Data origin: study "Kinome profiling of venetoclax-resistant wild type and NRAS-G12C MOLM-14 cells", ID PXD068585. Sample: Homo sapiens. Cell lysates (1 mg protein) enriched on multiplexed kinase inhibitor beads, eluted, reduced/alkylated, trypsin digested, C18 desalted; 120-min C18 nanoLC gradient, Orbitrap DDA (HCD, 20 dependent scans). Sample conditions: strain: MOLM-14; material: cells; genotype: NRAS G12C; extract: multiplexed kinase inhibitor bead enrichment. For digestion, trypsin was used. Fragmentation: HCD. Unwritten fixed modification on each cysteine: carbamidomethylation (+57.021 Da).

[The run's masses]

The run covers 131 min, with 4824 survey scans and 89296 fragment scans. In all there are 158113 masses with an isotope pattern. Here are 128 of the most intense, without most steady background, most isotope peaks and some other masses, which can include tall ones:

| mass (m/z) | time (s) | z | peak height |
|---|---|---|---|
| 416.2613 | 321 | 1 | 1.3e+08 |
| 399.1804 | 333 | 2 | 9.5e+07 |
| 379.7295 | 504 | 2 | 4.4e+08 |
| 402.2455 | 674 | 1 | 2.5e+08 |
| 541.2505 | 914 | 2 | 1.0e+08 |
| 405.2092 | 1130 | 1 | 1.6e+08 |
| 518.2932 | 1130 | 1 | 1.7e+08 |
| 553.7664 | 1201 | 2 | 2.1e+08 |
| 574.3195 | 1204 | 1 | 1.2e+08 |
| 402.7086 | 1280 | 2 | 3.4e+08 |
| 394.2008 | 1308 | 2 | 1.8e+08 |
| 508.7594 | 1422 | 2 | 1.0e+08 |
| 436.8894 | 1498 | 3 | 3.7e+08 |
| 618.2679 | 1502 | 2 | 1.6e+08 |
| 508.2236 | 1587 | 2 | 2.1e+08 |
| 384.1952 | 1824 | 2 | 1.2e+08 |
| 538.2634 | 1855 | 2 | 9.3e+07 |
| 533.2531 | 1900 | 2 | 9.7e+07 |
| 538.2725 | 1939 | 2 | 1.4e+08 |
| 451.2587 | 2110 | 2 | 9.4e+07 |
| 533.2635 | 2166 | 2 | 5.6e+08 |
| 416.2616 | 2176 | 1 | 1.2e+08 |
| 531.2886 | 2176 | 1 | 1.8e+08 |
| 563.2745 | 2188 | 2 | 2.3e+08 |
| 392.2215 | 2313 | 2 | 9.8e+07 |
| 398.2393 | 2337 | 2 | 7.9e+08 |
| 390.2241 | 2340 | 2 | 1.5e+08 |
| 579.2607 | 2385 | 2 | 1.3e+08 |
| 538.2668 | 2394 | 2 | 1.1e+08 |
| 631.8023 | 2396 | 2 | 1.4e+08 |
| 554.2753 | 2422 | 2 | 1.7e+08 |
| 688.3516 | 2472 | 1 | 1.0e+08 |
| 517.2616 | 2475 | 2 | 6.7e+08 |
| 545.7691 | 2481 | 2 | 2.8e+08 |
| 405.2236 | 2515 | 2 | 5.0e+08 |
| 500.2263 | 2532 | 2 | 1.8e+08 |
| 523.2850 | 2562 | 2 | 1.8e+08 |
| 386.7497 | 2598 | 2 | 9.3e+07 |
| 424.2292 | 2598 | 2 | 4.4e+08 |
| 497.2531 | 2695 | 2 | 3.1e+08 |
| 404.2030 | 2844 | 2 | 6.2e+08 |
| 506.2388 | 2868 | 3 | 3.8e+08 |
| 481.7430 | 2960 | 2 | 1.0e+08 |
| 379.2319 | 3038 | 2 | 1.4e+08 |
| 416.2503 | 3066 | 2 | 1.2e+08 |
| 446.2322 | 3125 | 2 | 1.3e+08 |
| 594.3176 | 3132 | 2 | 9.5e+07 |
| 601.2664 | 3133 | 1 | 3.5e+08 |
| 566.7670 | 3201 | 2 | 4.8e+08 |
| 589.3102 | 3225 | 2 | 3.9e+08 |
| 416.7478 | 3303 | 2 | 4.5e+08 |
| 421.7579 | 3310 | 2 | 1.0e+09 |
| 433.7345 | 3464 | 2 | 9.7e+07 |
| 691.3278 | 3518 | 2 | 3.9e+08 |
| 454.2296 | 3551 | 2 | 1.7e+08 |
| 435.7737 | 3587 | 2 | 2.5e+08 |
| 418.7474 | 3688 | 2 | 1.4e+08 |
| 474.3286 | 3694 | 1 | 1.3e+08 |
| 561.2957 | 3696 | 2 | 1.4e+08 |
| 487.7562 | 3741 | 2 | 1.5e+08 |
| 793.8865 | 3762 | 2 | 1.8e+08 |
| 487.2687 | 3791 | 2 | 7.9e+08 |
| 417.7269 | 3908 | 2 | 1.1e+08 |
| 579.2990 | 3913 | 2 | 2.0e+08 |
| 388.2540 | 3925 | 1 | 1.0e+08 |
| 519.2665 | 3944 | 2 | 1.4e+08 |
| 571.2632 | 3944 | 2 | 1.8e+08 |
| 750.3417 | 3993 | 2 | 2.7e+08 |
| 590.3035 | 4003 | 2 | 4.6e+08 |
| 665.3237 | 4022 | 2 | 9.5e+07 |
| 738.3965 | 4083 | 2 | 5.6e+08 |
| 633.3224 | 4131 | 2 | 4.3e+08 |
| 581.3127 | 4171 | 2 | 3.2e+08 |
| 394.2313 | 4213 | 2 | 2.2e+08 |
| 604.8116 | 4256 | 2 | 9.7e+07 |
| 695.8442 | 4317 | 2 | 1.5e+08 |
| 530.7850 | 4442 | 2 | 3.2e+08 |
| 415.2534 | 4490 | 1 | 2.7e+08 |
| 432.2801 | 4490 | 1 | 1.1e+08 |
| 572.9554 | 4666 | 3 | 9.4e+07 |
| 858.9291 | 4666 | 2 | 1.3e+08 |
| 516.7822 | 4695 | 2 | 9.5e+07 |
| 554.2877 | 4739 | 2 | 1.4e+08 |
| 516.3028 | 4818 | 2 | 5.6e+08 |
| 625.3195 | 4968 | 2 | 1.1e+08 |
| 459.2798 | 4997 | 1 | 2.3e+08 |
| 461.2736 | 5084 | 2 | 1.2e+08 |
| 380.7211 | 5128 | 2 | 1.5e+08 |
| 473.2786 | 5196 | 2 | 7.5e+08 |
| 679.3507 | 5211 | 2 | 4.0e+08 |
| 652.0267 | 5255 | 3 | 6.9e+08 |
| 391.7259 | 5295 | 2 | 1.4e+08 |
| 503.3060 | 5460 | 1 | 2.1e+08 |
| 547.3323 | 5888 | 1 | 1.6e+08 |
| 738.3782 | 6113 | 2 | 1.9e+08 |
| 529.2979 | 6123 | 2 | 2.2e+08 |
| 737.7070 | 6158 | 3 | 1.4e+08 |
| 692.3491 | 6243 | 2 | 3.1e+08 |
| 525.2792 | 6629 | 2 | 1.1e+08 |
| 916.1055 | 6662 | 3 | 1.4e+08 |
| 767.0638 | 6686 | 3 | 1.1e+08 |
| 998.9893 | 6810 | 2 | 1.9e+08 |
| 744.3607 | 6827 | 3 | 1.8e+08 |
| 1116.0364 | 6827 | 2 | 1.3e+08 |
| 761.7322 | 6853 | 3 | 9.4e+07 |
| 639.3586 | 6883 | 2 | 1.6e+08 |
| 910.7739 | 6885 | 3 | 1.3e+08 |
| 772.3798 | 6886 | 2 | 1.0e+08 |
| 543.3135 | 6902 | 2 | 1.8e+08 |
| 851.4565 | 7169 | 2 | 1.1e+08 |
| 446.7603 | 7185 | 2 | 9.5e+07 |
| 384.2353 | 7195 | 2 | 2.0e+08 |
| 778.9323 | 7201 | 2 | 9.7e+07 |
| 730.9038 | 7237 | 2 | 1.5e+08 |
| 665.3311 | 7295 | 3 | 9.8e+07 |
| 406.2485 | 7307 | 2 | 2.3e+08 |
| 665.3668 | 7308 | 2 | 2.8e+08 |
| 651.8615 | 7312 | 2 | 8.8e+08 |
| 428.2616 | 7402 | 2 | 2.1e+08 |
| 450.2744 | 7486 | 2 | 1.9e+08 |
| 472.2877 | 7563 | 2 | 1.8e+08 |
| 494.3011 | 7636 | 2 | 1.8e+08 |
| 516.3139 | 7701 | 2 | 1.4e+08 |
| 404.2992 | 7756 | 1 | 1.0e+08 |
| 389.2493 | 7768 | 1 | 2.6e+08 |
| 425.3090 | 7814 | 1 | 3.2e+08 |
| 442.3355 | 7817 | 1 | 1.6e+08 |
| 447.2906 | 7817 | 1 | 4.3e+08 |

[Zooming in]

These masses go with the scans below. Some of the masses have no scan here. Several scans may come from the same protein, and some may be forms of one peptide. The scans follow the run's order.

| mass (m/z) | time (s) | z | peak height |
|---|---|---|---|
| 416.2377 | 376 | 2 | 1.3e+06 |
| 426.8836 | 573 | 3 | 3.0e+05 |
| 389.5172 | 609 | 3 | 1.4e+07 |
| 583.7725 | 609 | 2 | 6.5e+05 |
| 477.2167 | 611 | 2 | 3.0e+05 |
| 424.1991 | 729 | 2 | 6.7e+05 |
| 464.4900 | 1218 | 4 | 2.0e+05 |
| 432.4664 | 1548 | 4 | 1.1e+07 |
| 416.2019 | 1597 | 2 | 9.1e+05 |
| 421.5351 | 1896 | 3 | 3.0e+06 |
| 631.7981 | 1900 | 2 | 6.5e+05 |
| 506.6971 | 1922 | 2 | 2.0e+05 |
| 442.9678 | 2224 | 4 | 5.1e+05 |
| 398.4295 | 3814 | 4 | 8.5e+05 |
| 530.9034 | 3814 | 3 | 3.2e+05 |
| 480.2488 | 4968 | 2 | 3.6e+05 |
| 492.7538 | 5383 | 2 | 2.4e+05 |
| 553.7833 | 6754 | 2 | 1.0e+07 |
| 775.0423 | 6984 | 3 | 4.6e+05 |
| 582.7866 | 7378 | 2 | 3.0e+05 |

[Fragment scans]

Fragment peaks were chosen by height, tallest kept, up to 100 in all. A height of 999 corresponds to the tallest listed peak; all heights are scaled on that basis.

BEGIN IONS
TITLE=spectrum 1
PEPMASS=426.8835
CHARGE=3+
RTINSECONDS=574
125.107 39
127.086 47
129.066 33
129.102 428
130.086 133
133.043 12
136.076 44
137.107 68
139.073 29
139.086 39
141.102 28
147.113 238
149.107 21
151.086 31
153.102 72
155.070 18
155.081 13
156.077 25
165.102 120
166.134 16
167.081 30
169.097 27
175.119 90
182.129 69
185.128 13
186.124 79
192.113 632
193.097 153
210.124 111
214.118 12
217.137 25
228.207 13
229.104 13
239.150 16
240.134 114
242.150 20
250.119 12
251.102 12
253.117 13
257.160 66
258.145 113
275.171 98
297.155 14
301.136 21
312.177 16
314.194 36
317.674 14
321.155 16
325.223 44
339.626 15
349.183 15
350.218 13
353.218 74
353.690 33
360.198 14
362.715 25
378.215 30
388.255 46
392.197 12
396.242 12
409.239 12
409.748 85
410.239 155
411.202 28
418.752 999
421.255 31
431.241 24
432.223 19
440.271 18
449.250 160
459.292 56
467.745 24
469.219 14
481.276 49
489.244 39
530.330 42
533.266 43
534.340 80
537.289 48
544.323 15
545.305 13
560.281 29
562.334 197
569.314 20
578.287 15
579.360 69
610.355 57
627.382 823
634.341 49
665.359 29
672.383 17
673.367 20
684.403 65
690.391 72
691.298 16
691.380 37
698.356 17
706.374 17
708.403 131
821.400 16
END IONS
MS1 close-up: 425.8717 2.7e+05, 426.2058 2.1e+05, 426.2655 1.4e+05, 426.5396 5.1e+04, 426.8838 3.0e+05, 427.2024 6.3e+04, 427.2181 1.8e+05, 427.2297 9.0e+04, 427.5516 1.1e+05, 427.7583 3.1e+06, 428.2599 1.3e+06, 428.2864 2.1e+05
Peak labels: 129.102 -> y1-H2O; 147.113 -> y1; 130.086 -> y1-NH3; 186.124 -> a2; 533.266 -> y8²⁺; 353.690 -> y5²⁺; 411.202 -> y6²⁺; 467.745 -> y7²⁺; 569.314 -> y4; 440.271 -> y3; 706.374 -> y5; 821.400 -> y6; 214.118 -> b2
Candidates:
#1 NVMIDHEHRK | 0.85
#2 other | 0.15
From: Casein kinase II subunit alpha (CSNK2A1, P68400) (or a close relative)

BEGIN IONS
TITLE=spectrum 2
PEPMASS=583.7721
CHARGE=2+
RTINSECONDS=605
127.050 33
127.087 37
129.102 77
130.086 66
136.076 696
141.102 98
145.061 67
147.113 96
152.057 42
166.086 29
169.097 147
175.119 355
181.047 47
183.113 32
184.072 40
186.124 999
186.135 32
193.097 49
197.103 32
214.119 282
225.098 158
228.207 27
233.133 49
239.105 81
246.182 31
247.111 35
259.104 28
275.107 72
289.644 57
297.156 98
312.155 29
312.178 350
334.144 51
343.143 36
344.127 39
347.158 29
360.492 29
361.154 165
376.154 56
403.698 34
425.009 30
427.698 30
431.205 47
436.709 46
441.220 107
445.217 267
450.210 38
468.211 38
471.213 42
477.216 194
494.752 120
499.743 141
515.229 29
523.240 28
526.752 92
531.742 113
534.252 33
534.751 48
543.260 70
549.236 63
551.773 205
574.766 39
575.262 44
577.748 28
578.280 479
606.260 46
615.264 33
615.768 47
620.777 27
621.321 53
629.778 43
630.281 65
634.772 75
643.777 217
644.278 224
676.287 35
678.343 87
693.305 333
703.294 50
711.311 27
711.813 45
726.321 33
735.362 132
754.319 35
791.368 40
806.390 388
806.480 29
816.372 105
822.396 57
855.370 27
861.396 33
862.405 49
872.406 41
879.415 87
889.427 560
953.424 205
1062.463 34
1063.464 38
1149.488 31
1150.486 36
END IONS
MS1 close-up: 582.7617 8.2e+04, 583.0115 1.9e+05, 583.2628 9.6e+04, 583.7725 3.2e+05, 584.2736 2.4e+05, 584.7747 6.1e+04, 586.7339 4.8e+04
Peak labels: 186.124 -> a2; 889.427 -> y7-CH4SO; 578.280 -> y4; 806.390 -> y6; 175.119 -> y1; 312.178 -> y2; 693.305 -> y5; 214.119 -> b2; 445.217 -> y7-CH4SO²⁺; 551.773 -> prec-CH4SO²⁺; 953.424 -> y7; 477.216 -> y7²⁺; 361.154 -> b3; 494.752 -> y8-CH4SO²⁺; 441.220 -> y3; 297.156 -> b3-CH4SO; 526.752 -> y8²⁺; 289.644 -> y4²⁺; 376.154 -> internal M[Oxidation]ID; 575.262 -> prec-NH3²⁺; 791.368 -> b7-CH4SO; 344.127 -> b3-NH3; 574.766 -> prec-H2O²⁺; 468.211 -> y7-H2O²⁺; 343.143 -> b3-H2O; 247.111 -> internal VM[Oxidation]; 403.698 -> y6²⁺; 726.321 -> b6; 347.158 -> y5²⁺; 855.370 -> b7
Candidates:
#1 NVM[Oxidation]IDHEHR | 0.99
From: Casein kinase II subunit alpha (CSNK2A1, P68400) (or a close relative)

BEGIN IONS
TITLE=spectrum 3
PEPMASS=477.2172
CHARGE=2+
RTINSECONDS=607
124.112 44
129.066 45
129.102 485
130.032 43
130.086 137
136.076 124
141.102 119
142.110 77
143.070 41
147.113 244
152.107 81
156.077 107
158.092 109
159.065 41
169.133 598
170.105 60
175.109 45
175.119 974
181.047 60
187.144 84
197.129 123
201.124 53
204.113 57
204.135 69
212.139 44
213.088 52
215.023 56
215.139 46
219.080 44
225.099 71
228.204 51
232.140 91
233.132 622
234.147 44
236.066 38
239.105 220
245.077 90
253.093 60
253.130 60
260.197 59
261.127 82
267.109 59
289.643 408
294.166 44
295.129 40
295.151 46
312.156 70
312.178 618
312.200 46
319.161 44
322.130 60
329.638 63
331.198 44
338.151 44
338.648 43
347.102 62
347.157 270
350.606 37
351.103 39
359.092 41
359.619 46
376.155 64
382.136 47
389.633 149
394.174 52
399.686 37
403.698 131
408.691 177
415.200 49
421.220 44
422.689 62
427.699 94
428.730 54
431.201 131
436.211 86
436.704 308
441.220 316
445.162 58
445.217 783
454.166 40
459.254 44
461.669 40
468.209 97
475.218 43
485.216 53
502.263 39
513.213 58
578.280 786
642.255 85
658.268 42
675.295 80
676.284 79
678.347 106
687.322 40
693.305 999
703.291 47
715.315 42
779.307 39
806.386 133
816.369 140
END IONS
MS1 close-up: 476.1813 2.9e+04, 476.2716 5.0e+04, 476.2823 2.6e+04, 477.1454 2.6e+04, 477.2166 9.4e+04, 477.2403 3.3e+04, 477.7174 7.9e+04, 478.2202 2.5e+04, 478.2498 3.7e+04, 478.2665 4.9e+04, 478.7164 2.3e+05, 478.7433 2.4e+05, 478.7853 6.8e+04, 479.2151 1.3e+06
Compared with scan 2, the neutral mass is about 213.11 Da lighter. The two peak together, so the shorter may have broken off the longer in the ion source. Shared peaks include scan 2's y2, y3, y4, y4²⁺, y5, y5²⁺, y6 and y6²⁺. Shifted by that mass: that scan's b6 to 513.213 (b4 here), b7 to 642.255 (b5 here).
Peak labels: 693.305 -> y5; 175.119 -> y1; 578.280 -> y4; 445.217 -> prec-CH4SO²⁺; 233.132 -> a2; 312.178 -> y2; 289.643 -> y4²⁺; 441.220 -> y3; 347.157 -> y5²⁺; 806.386 -> y6; 403.698 -> y6²⁺; 197.129 -> b2-CH4SO; 158.092 -> y1-NH3; 468.209 -> prec-H2O²⁺; 642.255 -> b5; 261.127 -> b2; 675.295 -> y5-H2O; 676.284 -> y5-NH3; 225.099 -> internal DH-CO; 312.156 -> b3-CH4SO; 376.155 -> b3; 253.093 -> internal DH; 267.109 -> internal HE; 513.213 -> b4; 485.216 -> a4; 382.136 -> internal DHE; 295.151 -> y2-NH3; 294.166 -> y2-H2O; 338.151 -> y5-H2O²⁺; 715.315 -> b6-CH4SO; 779.307 -> b6
Candidates:
#1 M[Oxidation]IDHEHR | 0.99
From: Casein kinase II subunit alpha (CSNK2A1, P68400) (or a close relative)

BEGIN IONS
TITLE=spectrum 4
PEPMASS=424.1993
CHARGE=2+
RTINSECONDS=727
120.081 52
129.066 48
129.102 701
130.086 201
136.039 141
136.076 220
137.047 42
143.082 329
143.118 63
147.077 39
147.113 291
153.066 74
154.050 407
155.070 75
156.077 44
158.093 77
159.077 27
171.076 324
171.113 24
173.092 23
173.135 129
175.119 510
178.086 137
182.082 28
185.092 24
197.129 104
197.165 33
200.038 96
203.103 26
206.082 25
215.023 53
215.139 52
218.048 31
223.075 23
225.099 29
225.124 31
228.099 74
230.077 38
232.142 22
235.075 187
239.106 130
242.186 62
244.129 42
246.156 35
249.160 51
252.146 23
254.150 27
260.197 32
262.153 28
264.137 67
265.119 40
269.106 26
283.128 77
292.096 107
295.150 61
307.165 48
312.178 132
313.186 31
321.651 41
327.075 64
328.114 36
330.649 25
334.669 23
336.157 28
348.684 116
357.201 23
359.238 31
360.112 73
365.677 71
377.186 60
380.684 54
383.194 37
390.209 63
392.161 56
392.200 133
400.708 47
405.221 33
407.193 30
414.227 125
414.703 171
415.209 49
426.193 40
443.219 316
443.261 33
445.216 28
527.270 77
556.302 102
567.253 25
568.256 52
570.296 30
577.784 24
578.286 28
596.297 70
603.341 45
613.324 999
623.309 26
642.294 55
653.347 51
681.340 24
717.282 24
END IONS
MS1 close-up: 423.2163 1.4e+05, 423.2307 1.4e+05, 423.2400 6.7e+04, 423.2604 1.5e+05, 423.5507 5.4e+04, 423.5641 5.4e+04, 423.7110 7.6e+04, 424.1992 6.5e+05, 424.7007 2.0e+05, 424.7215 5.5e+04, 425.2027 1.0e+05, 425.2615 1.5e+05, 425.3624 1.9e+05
Peak labels: 613.324 -> y5; 175.119 -> y1; 171.076 -> b2-CH4SO; 443.219 -> y3; 235.075 -> b2; 392.200 -> prec-CH4SO²⁺; 312.178 -> y2; 348.684 -> y6-CH4SO²⁺; 292.096 -> b3; 556.302 -> y4; 158.093 -> y1-NH3; 228.099 -> b3-CH4SO; 596.297 -> y5-NH3; 295.150 -> y2-NH3; 380.684 -> y6²⁺; 307.165 -> y5²⁺; 426.193 -> y3-NH3
Candidates:
#1 SM[Oxidation]GIMHR | 0.99
From: Casein kinase II subunit alpha (CSNK2A1, P68400) (or a close relative)

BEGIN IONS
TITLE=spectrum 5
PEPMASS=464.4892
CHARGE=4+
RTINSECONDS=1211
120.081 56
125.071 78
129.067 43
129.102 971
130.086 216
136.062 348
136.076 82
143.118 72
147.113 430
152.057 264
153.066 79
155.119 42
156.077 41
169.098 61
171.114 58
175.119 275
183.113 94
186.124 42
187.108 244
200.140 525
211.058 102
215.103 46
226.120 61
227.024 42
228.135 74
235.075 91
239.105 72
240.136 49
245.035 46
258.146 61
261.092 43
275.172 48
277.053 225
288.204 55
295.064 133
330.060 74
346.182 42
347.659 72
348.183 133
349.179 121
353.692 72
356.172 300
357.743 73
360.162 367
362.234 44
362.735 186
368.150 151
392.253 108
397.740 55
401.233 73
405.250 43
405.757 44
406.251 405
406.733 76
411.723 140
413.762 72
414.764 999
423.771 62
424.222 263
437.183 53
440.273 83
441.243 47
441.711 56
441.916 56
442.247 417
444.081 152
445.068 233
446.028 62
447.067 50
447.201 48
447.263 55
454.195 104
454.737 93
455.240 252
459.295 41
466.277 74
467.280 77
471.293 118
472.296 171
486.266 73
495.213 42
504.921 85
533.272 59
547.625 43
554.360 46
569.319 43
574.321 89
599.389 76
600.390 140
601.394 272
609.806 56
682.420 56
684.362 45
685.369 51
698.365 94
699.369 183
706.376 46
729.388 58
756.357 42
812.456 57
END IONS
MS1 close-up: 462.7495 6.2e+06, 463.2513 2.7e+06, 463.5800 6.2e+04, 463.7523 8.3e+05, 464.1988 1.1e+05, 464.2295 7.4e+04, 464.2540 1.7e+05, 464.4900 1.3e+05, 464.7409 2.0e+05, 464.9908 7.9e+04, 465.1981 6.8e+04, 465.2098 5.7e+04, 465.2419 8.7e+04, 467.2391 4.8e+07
Compared with scan 1, the neutral mass is about 576.30 Da heavier. Shared peaks include that scan's y1, y3, y4, y5, y5²⁺ and y8²⁺.
Peak labels: 129.102 -> y1-H2O; 147.113 -> y1; 187.108 -> a2; 130.086 -> y1-NH3; 504.921 -> y12³⁺; 440.273 -> y3; 353.692 -> y5²⁺; 533.272 -> y8²⁺; 706.376 -> y5; 215.103 -> b2; 547.625 -> y13³⁺; 569.319 -> y4; 346.182 -> b6²⁺
Candidates:
#1 DVKPHNVMIDHEHRK | 0.90
From: Casein kinase II subunit alpha (CSNK2A1, P68400) (or a close relative)

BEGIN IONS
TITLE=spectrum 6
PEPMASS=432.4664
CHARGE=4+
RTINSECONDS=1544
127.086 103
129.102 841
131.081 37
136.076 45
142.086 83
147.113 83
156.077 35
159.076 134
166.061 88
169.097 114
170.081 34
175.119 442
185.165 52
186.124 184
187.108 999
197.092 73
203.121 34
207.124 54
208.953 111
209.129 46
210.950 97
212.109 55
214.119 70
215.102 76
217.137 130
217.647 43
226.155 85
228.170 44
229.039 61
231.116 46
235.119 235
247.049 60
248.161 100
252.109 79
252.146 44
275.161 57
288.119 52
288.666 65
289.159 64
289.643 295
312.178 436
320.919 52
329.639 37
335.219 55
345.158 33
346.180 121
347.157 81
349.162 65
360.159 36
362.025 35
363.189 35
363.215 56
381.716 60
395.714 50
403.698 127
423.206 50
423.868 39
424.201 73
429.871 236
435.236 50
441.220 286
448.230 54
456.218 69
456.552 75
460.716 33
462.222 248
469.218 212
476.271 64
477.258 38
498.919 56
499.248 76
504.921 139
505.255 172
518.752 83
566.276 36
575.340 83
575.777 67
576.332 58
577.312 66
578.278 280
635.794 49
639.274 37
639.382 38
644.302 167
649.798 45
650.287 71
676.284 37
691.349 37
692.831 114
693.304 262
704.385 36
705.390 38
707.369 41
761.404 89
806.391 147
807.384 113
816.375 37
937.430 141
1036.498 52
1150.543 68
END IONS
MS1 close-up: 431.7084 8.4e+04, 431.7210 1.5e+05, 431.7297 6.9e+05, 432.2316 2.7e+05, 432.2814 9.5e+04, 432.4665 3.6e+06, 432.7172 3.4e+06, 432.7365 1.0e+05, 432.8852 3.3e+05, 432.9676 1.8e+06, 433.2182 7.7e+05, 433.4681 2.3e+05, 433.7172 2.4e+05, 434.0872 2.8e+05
Compared with scan 5, the neutral mass is about 128.09 Da lighter. Recurring here: that scan's b2 and b6²⁺. Moved by the same mass, divided by the ion's charge: scan 5's y3 to 312.178 (y2 here), y4 to 441.220 (y3 here), y5 to 578.278 (y4 here), y5²⁺ to 289.643 (y4²⁺ here), y8²⁺ to 469.218 (y7²⁺ here).
Peak labels: 187.108 -> a2; 175.119 -> y1; 312.178 -> y2; 289.643 -> y4²⁺; 441.220 -> y3; 578.278 -> y4; 693.304 -> y5; 462.222 -> y11³⁺; 429.871 -> y10³⁺; 235.119 -> internal PH; 469.218 -> y7²⁺; 186.124 -> internal NV-CO; 505.255 -> y12³⁺ isotope; 644.302 -> y10²⁺; 806.391 -> y6; 937.430 -> y7; 504.921 -> y12³⁺; 403.698 -> y6²⁺; 346.180 -> b6²⁺; 692.831 -> y11²⁺; 226.155 -> internal KP; 518.752 -> y8²⁺; 347.157 -> y5²⁺; 252.109 -> internal HN; 215.102 -> b2; 197.092 -> b2-H2O; 214.119 -> internal NV; 1150.543 -> y9; 575.777 -> y9²⁺; 577.312 -> b5; 349.162 -> internal PHN; 289.159 -> b5²⁺; 363.215 -> internal KPH; 212.109 -> y3-H2O²⁺; 207.124 -> internal PH-CO; 448.230 -> internal PHNV; 1036.498 -> y8; 423.206 -> y3-H2O; 395.714 -> b7²⁺; 635.794 -> y10-NH3²⁺; 231.116 -> internal VM; 228.170 -> internal VK; 477.258 -> internal KPHN; 676.284 -> y5-NH3; 691.349 -> b6; 360.159 -> internal MID; 203.121 -> internal VM-CO; 345.158 -> internal NVM
Candidates:
#1 DVKPHNVMIDHEHR | 0.99
From: Casein kinase II subunit alpha (CSNK2A1, P68400) (or a close relative)
Likely also present: TGEVLDTK, charge 2, m/z 431.73; its peaks: 147.113 -> y1; 159.076 -> b2; 248.161 -> y2; 288.119 -> b3; 363.189 -> y3; 476.271 -> y4; 575.340 -> y5; 704.385 -> y6; 761.404 -> y7

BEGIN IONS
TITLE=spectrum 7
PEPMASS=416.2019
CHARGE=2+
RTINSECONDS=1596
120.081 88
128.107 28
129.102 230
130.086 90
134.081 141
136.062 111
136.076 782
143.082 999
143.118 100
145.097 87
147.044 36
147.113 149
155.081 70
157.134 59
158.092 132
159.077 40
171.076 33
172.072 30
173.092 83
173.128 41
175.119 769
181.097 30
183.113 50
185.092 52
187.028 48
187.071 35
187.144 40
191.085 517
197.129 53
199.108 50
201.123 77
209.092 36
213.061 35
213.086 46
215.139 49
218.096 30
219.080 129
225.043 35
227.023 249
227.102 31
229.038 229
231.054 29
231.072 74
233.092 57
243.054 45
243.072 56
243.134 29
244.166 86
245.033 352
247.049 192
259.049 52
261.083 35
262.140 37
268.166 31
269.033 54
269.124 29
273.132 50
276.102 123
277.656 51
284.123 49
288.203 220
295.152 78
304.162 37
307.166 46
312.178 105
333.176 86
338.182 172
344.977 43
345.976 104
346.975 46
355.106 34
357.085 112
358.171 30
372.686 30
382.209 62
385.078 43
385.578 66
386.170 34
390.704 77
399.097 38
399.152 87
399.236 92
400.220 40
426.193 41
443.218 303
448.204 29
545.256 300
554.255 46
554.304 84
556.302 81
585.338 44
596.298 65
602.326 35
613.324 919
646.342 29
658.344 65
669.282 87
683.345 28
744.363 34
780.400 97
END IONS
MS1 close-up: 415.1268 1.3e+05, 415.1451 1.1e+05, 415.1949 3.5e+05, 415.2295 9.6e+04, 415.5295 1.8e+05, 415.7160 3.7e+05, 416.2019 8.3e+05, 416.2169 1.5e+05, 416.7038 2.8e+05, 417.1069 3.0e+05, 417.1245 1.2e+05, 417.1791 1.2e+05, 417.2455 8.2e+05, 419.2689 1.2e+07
Compared with scan 4, this peptide measures about 15.99 Da lighter. Shared peaks include scan 4's y1, y2, y3, y4, y5 and y5²⁺. Moved by the same mass, divided by the ion's charge: scan 4's b2 to 219.080, b3 to 276.102, y6²⁺ to 372.686.
Peak labels: 613.324 -> y5; 175.119 -> y1; 191.085 -> a2; 443.218 -> y3; 158.092 -> y1-NH3; 219.080 -> b2; 276.102 -> b3; 312.178 -> y2; 556.302 -> y4; 295.152 -> y2-NH3; 596.298 -> y5-NH3; 307.166 -> y5²⁺; 426.193 -> y3-NH3; 744.363 -> y6; 372.686 -> y6²⁺
Candidates:
#1 SMGIMHR | 0.99
From: Casein kinase II subunit alpha (CSNK2A1, P68400) (or a close relative)

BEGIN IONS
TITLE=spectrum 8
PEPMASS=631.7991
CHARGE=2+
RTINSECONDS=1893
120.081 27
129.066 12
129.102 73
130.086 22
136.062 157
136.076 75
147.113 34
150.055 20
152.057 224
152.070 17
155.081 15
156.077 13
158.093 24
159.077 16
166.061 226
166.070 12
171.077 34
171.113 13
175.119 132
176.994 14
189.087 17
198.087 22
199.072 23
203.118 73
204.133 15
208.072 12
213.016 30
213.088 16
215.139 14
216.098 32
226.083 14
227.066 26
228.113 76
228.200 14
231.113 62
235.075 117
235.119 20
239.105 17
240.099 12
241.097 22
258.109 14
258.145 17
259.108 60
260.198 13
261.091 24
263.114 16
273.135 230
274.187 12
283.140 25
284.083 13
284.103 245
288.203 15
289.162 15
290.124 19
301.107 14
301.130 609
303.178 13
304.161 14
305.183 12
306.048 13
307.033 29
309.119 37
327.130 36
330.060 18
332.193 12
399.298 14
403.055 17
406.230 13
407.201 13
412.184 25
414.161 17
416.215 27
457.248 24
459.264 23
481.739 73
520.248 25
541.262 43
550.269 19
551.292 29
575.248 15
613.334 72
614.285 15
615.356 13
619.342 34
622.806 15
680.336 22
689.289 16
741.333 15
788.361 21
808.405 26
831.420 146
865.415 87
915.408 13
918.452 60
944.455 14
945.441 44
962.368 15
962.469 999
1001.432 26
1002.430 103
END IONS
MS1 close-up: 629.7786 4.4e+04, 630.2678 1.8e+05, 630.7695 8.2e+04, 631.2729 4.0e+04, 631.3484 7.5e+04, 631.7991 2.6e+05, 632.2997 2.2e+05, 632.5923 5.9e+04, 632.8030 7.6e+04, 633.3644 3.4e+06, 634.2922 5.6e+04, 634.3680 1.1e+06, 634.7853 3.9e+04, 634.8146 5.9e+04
Peak labels: 962.469 -> y8; 301.130 -> b2; 273.135 -> a2; 175.119 -> y1; 865.415 -> y7; 136.076 -> Y immonium; 481.739 -> y8²⁺; 945.441 -> y8-NH3; 541.262 -> y9-H2O²⁺; 551.292 -> y4; 412.184 -> internal PGQE; 283.140 -> internal PGQ; 158.093 -> y1-NH3; 680.336 -> y5; 235.119 -> internal HP; 550.269 -> y9²⁺; 689.289 -> internal PGQEYN; 155.081 -> internal PG; 575.248 -> internal PGQEY; 944.455 -> y8-H2O; 258.109 -> internal QE; 240.099 -> internal QE-H2O; 274.187 -> y2
Candidates:
#1 YHPGQEYNVR | 0.99
From: Casein kinase II subunit alpha (CSNK2A1, P68400) (or a close relative)

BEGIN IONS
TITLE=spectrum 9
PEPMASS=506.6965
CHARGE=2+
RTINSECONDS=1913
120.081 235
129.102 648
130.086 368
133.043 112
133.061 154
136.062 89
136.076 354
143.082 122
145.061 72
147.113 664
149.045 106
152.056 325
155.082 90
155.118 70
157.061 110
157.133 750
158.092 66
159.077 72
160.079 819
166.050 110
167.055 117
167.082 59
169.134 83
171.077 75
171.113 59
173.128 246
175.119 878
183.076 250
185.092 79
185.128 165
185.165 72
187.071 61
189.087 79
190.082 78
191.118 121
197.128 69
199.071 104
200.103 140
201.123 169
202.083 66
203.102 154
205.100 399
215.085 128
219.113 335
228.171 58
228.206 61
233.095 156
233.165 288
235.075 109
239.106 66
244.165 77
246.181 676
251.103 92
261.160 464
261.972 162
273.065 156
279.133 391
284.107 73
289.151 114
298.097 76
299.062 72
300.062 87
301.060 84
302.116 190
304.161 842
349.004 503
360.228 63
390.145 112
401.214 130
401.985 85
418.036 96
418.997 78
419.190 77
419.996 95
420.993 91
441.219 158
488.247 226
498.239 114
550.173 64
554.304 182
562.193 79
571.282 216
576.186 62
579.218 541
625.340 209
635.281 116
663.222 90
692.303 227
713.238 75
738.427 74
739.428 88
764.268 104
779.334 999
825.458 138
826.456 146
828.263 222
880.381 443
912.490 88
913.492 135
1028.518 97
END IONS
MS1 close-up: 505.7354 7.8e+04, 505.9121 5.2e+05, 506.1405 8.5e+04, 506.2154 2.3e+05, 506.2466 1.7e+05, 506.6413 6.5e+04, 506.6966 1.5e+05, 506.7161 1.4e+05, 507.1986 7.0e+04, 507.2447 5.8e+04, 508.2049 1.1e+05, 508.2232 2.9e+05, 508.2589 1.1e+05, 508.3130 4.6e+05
Peak labels: 157.133 -> a2; 136.076 -> Y immonium; 828.263 -> y6; 185.128 -> b2; 390.145 -> y3; 133.043 -> C(cam) immonium; 166.050 -> y1; 235.075 -> y2-H2O; 764.268 -> y6-CH4SO; 189.087 -> y2-CH4SO; 713.238 -> y5; 550.173 -> y4
Candidates:
#1 ALDYCHSM[Oxidation] | 0.70
#2 other | 0.30
From: Casein kinase II subunit alpha (CSNK2A1, P68400) (or a close relative), if the peptide is right

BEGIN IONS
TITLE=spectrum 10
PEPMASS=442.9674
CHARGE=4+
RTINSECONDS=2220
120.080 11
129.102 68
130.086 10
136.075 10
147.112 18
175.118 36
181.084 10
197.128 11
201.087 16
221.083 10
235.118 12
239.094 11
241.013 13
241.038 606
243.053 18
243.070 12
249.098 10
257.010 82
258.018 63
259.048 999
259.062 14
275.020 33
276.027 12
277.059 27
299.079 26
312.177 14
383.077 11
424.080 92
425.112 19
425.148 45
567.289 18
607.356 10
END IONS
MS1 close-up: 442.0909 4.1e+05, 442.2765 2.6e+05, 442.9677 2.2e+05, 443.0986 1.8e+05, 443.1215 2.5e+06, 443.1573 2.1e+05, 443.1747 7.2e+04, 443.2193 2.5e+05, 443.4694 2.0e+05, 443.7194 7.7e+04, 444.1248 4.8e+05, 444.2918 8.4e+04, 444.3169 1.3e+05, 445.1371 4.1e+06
Peak labels: nothing assigned
Candidates: unassigned

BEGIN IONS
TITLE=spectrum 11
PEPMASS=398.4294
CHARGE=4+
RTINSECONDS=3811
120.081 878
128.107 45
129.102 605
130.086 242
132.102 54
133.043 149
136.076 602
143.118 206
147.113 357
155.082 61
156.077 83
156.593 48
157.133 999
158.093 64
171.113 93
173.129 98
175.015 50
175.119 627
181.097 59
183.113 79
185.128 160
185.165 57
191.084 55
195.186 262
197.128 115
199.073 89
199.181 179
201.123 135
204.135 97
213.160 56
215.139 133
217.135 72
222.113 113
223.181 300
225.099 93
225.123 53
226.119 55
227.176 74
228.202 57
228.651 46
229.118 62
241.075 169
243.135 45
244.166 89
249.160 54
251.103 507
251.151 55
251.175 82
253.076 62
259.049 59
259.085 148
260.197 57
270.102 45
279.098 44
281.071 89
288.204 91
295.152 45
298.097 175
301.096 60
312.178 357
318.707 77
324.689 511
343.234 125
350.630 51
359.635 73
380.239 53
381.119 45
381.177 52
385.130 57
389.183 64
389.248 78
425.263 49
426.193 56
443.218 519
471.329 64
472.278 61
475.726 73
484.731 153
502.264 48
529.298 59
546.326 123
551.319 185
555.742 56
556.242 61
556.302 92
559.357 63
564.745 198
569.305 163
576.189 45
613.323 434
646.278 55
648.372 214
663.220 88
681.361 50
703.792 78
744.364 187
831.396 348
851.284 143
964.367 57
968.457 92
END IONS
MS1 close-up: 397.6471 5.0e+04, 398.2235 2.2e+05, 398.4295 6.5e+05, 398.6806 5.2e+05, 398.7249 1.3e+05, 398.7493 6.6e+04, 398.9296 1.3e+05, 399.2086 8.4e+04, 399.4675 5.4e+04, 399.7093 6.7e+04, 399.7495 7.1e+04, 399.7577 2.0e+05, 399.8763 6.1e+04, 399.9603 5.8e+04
Relative to scan 7, the neutral mass is about 759.30 Da heavier. Shared peaks include scan 7's y1, y2, y3, y4, y5 and y6.
Peak labels: 157.133 -> a2; 175.119 -> y1; 136.076 -> Y immonium; 443.218 -> y3; 613.323 -> y5; 312.178 -> y2; 831.396 -> y7; 564.745 -> y9²⁺; 744.364 -> y6; 185.128 -> b2; 484.731 -> y8²⁺; 133.043 -> C(cam) immonium; 222.113 -> y3²⁺; 556.302 -> y4; 968.457 -> y8; 703.792 -> y11²⁺; 475.726 -> y8-H2O²⁺; 389.183 -> internal SMGI; 158.093 -> y1-NH3; 556.242 -> y9-H2O²⁺ isotope; 385.130 -> internal CHS; 555.742 -> y9-H2O²⁺; 426.193 -> y3-NH3; 646.278 -> y10²⁺; 156.593 -> y2²⁺; 295.152 -> y2-NH3; 576.189 -> internal DYCH
Candidates:
#1 ALDYCHSMGIMHR | 0.99
From: Casein kinase II subunit alpha (CSNK2A1, P68400) (or a close relative)

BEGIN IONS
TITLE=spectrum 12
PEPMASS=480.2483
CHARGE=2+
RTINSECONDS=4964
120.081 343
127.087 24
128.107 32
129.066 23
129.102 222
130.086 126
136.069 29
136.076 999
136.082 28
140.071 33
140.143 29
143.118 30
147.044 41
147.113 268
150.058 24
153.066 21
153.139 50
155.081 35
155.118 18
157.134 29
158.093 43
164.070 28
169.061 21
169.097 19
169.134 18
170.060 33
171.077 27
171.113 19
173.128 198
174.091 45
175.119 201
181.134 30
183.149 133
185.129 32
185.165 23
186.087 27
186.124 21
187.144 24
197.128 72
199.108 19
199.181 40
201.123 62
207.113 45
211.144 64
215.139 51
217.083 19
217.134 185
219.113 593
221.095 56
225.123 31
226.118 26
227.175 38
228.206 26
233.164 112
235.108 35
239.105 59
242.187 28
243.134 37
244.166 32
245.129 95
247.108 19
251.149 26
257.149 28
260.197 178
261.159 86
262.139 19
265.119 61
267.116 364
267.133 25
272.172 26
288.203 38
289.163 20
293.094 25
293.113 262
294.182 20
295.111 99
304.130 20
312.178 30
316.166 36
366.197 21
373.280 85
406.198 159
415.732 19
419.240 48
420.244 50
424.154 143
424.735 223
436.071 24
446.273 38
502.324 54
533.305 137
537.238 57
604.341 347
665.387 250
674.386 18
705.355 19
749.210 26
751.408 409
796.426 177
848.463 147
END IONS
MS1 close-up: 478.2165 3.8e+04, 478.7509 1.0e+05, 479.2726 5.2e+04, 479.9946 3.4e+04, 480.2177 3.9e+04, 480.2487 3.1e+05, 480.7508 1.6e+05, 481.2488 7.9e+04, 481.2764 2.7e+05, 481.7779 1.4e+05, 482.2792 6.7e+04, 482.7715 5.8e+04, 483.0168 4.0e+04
Peak labels: 136.076 -> Y immonium; 267.116 -> a2; 147.113 -> y1; 665.387 -> y5; 129.102 -> y1-H2O; 260.197 -> y2; 796.426 -> y6; 406.198 -> internal YEI; 424.154 -> internal MYE; 130.086 -> y1-NH3; 295.111 -> b2; 373.280 -> y3; 537.238 -> internal MYEI; 502.324 -> y4; 242.187 -> y2-H2O
Candidates:
#1 YMYEILK | 0.50
#2 YMYELLK | 0.50
From: Casein kinase II subunit alpha (CSNK2A1, P68400) (or a close relative)

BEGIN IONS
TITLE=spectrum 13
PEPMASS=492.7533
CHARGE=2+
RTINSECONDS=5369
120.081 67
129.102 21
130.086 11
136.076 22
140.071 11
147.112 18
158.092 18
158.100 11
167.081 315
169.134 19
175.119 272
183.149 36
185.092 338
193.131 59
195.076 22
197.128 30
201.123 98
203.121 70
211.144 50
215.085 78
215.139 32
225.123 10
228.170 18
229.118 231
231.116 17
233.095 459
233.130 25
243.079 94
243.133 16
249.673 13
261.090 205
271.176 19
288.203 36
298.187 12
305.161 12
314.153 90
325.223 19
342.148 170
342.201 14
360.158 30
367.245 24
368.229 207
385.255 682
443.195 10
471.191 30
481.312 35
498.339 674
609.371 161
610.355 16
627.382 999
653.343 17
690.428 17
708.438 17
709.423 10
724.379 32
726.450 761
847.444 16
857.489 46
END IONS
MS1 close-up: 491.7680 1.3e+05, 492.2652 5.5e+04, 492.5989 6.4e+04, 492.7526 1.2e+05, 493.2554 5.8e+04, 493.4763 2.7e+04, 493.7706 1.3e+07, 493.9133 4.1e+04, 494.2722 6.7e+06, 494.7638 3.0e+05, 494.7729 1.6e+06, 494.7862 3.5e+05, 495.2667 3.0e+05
Peak labels: 175.119 -> y1; 314.153 -> b3-H2O; 120.081 -> F immonium; 724.379 -> y6; 197.128 -> b2-CH4SO; 233.130 -> a2; 158.092 -> y1-NH3; 653.343 -> y5; 305.161 -> y2-NH3
Candidates:
#1 M[Oxidation]LASMIFR | 0.35
#2 other | 0.65
From: Casein kinase II subunit alpha (CSNK2A1, P68400) (or a close relative), if the peptide is right

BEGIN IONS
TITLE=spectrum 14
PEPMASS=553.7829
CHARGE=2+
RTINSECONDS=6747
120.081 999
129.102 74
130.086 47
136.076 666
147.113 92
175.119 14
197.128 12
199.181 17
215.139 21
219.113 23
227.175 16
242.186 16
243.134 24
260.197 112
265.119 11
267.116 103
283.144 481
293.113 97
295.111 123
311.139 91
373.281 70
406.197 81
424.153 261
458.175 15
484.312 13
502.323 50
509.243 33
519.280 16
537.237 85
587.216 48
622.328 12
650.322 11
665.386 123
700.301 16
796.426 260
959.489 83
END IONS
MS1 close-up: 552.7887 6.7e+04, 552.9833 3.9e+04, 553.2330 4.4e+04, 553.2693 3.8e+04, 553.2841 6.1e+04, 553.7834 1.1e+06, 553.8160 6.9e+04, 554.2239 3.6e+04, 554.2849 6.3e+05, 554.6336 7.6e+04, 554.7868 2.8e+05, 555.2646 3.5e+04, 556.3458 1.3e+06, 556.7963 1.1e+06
Peak labels: 120.081 -> F immonium; 136.076 -> Y immonium; 283.144 -> a2; 424.153 -> internal MYE; 796.426 -> y6; 295.111 -> internal YM; 665.386 -> y5; 260.197 -> y2; 267.116 -> internal YM-CO; 293.113 -> internal YE; 147.113 -> y1; 311.139 -> b2; 537.237 -> internal MYEI; 959.489 -> y7; 406.197 -> internal YEI; 129.102 -> y1-H2O; 373.281 -> y3; 502.323 -> y4; 587.216 -> internal YMYE; 130.086 -> y1-NH3; 243.134 -> internal EI; 215.139 -> internal EI-CO; 199.181 -> internal IL-CO; 242.186 -> y2-H2O; 519.280 -> internal YEIL; 227.175 -> internal IL; 458.175 -> internal YMY; 484.312 -> y4-H2O; 265.119 -> internal YE-CO
Candidates:
#1 FYMYEILK | 0.50
#2 FYMYELLK | 0.50
From: Casein kinase II subunit alpha (CSNK2A1, P68400) (or a close relative)

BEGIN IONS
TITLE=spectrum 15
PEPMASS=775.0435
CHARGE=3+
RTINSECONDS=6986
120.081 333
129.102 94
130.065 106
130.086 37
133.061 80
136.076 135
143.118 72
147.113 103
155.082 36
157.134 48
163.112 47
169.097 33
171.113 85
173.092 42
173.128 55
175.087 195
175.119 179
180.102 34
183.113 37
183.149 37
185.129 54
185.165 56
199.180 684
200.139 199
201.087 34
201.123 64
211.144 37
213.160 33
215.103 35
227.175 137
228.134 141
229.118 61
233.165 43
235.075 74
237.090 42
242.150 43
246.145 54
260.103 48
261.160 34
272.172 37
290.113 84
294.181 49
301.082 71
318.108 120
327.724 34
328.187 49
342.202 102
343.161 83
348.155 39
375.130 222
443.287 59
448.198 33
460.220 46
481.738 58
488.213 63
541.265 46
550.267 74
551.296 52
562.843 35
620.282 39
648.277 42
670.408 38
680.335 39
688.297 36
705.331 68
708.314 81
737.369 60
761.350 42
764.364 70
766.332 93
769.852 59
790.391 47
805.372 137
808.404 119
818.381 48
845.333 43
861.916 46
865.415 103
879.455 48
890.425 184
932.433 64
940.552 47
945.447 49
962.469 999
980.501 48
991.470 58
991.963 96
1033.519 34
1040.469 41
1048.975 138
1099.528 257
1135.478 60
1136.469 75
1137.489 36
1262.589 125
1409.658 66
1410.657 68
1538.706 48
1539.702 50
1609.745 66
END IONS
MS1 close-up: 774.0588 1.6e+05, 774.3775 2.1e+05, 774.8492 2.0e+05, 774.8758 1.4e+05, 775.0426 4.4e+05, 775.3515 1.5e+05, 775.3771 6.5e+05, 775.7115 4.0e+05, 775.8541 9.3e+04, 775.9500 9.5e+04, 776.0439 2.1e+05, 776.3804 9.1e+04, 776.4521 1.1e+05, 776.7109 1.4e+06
Against scan 8, this peptide measures about 1060.53 Da heavier. Recurring here: scan 8's y1, y4, y5, y7, y8, y8²⁺ and y9²⁺.
Peak labels: 962.469 -> y8; 199.180 -> a2; 120.081 -> F immonium; 1099.528 -> y9; 375.130 -> internal DW[Oxidation]G; 890.425 -> y15²⁺; 175.119 -> y1; 1048.975 -> y17²⁺; 227.175 -> b2; 805.372 -> y13²⁺; 136.076 -> Y immonium; 1262.589 -> y10; 318.108 -> internal DW[Oxidation]; 865.415 -> y7; 342.202 -> b3; 991.963 -> y16²⁺ isotope; 171.113 -> internal GL; 290.113 -> internal DW[Oxidation]-CO; 550.267 -> y9²⁺; 143.118 -> internal GL-CO; 1410.657 -> y11 isotope; 705.331 -> y11²⁺; 1409.658 -> y11; 1609.745 -> y13; 201.123 -> internal ID-CO; 488.213 -> internal IDW[Oxidation]G; 229.118 -> internal ID; 769.852 -> y12²⁺; 481.738 -> y8²⁺; 991.470 -> y16²⁺; 185.129 -> internal LA; 551.296 -> y4; 1539.702 -> y12 isotope; 945.447 -> y8-NH3; 157.134 -> internal LA-CO; 1538.706 -> y12; 260.103 -> internal W[Oxidation]G; 861.916 -> y14²⁺; 541.265 -> y9-H2O²⁺; 242.150 -> internal GLA; 173.092 -> internal AE-CO; 1040.469 -> y17-NH3²⁺; 348.155 -> internal AEF; 680.335 -> y5; 155.082 -> internal PG; 201.087 -> internal AE; 448.198 -> internal FYH
Candidates:
#1 LIDW[Oxidation]GLAEFYHPGQEYNVR | 0.90
From: Casein kinase II subunit alpha (CSNK2A1, P68400) (or a close relative)

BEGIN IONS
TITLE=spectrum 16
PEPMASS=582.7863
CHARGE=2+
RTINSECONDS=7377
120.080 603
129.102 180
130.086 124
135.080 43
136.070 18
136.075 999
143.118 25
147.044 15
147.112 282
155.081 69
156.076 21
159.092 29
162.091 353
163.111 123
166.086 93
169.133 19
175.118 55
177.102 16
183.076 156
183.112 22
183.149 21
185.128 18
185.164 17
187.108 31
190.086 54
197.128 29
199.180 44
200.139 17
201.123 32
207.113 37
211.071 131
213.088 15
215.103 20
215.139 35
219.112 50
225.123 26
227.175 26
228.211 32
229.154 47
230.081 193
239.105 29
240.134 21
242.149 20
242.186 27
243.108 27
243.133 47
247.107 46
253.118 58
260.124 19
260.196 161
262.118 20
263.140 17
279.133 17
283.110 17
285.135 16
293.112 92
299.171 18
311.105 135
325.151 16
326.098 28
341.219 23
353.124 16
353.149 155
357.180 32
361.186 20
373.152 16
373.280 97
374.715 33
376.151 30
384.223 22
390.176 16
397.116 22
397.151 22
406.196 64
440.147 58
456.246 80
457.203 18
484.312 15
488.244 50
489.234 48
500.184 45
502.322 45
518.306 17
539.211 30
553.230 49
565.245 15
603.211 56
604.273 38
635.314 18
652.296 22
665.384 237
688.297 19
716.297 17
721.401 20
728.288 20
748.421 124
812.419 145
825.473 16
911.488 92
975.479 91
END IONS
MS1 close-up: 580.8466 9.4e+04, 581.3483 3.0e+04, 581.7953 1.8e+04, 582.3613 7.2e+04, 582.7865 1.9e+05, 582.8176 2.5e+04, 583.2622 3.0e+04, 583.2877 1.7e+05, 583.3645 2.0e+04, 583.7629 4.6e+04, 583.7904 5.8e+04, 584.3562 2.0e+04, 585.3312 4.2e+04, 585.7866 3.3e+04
Peak labels: 136.075 -> Y immonium; 120.080 -> F immonium; 162.091 -> a1; 147.112 -> y1; 665.384 -> y5; 129.102 -> y1-H2O; 260.196 -> y2; 353.149 -> b2; 812.419 -> y6; 311.105 -> internal YM[Oxidation]; 130.086 -> y1-NH3; 748.421 -> y6-CH4SO; 373.280 -> y3; 911.488 -> y7-CH4SO; 293.112 -> internal YE; 975.479 -> y7; 456.246 -> y7-CH4SO²⁺; 406.196 -> internal YEI; 440.147 -> internal M[Oxidation]YE; 603.211 -> internal YM[Oxidation]YE; 190.086 -> b1; 488.244 -> y7²⁺; 553.230 -> internal M[Oxidation]YEI; 243.133 -> internal EI; 500.184 -> b3; 502.322 -> y4; 199.180 -> internal IL-CO; 215.139 -> internal EI-CO; 242.186 -> y2-H2O; 225.123 -> internal EI-H2O; 227.175 -> internal IL; 728.288 -> b5-CH4SO; 283.110 -> internal YM[Oxidation]-CO; 325.151 -> a2; 484.312 -> y4-H2O
Candidates:
#1 [Acetyl]-FYM[Oxidation]YEILK | 0.45
#2 [Acetyl]-FYM[Oxidation]YELLK | 0.45
From: Casein kinase II subunit alpha (CSNK2A1, P68400) (or a close relative)

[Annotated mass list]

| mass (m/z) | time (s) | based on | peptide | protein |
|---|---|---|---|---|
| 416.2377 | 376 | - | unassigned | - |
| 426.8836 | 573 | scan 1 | NVMIDHEHRK | CSNK2A1 (or a close relative) |
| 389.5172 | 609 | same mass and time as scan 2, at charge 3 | NVM[Oxidation]IDHEHR | CSNK2A1 (or a close relative) |
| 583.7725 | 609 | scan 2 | NVM[Oxidation]IDHEHR | CSNK2A1 (or a close relative) |
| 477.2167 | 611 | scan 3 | M[Oxidation]IDHEHR | CSNK2A1 (or a close relative) |
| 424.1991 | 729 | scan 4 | SM[Oxidation]GIMHR | CSNK2A1 (or a close relative) |
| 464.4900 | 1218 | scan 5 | DVKPHNVMIDHEHRK | CSNK2A1 (or a close relative) |
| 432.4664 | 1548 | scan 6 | DVKPHNVMIDHEHR | CSNK2A1 (or a close relative) |
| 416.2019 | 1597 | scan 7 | SMGIMHR | CSNK2A1 (or a close relative) |
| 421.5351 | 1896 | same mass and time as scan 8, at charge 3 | YHPGQEYNVR | CSNK2A1 (or a close relative) |
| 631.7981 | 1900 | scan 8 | YHPGQEYNVR | CSNK2A1 (or a close relative) |
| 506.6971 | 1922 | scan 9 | ALDYCHSM[Oxidation] (uncertain) | CSNK2A1 (or a close relative), if the peptide is right |
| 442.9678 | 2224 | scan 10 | unassigned | - |
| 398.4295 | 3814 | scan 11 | ALDYCHSMGIMHR | CSNK2A1 (or a close relative) |
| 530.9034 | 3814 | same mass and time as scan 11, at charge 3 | ALDYCHSMGIMHR | CSNK2A1 (or a close relative) |
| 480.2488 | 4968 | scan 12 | YMYEILK (I or L uncertain) | CSNK2A1 (or a close relative) |
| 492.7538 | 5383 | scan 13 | M[Oxidation]LASMIFR (only a guess) | CSNK2A1 (or a close relative), if the peptide is right |
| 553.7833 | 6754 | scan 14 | FYMYEILK (I or L uncertain) | CSNK2A1 (or a close relative) |
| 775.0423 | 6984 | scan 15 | LIDW[Oxidation]GLAEFYHPGQEYNVR | CSNK2A1 (or a close relative) |
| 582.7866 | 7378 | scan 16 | [Acetyl]-FYM[Oxidation]YEILK (I or L uncertain) | CSNK2A1 (or a close relative) |

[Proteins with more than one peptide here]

- Scans 1, 2, 3, 4, 5, 6, 7, 8, 11, 12, 14, 15 and 16: 11 peptides of Casein kinase II subunit alpha (CSNK2A1, P68400). These scans cover residues 135-170 and 173-191 of its 391 residues. Each could also come from a close relative. Scans 9 and 13 may belong here too.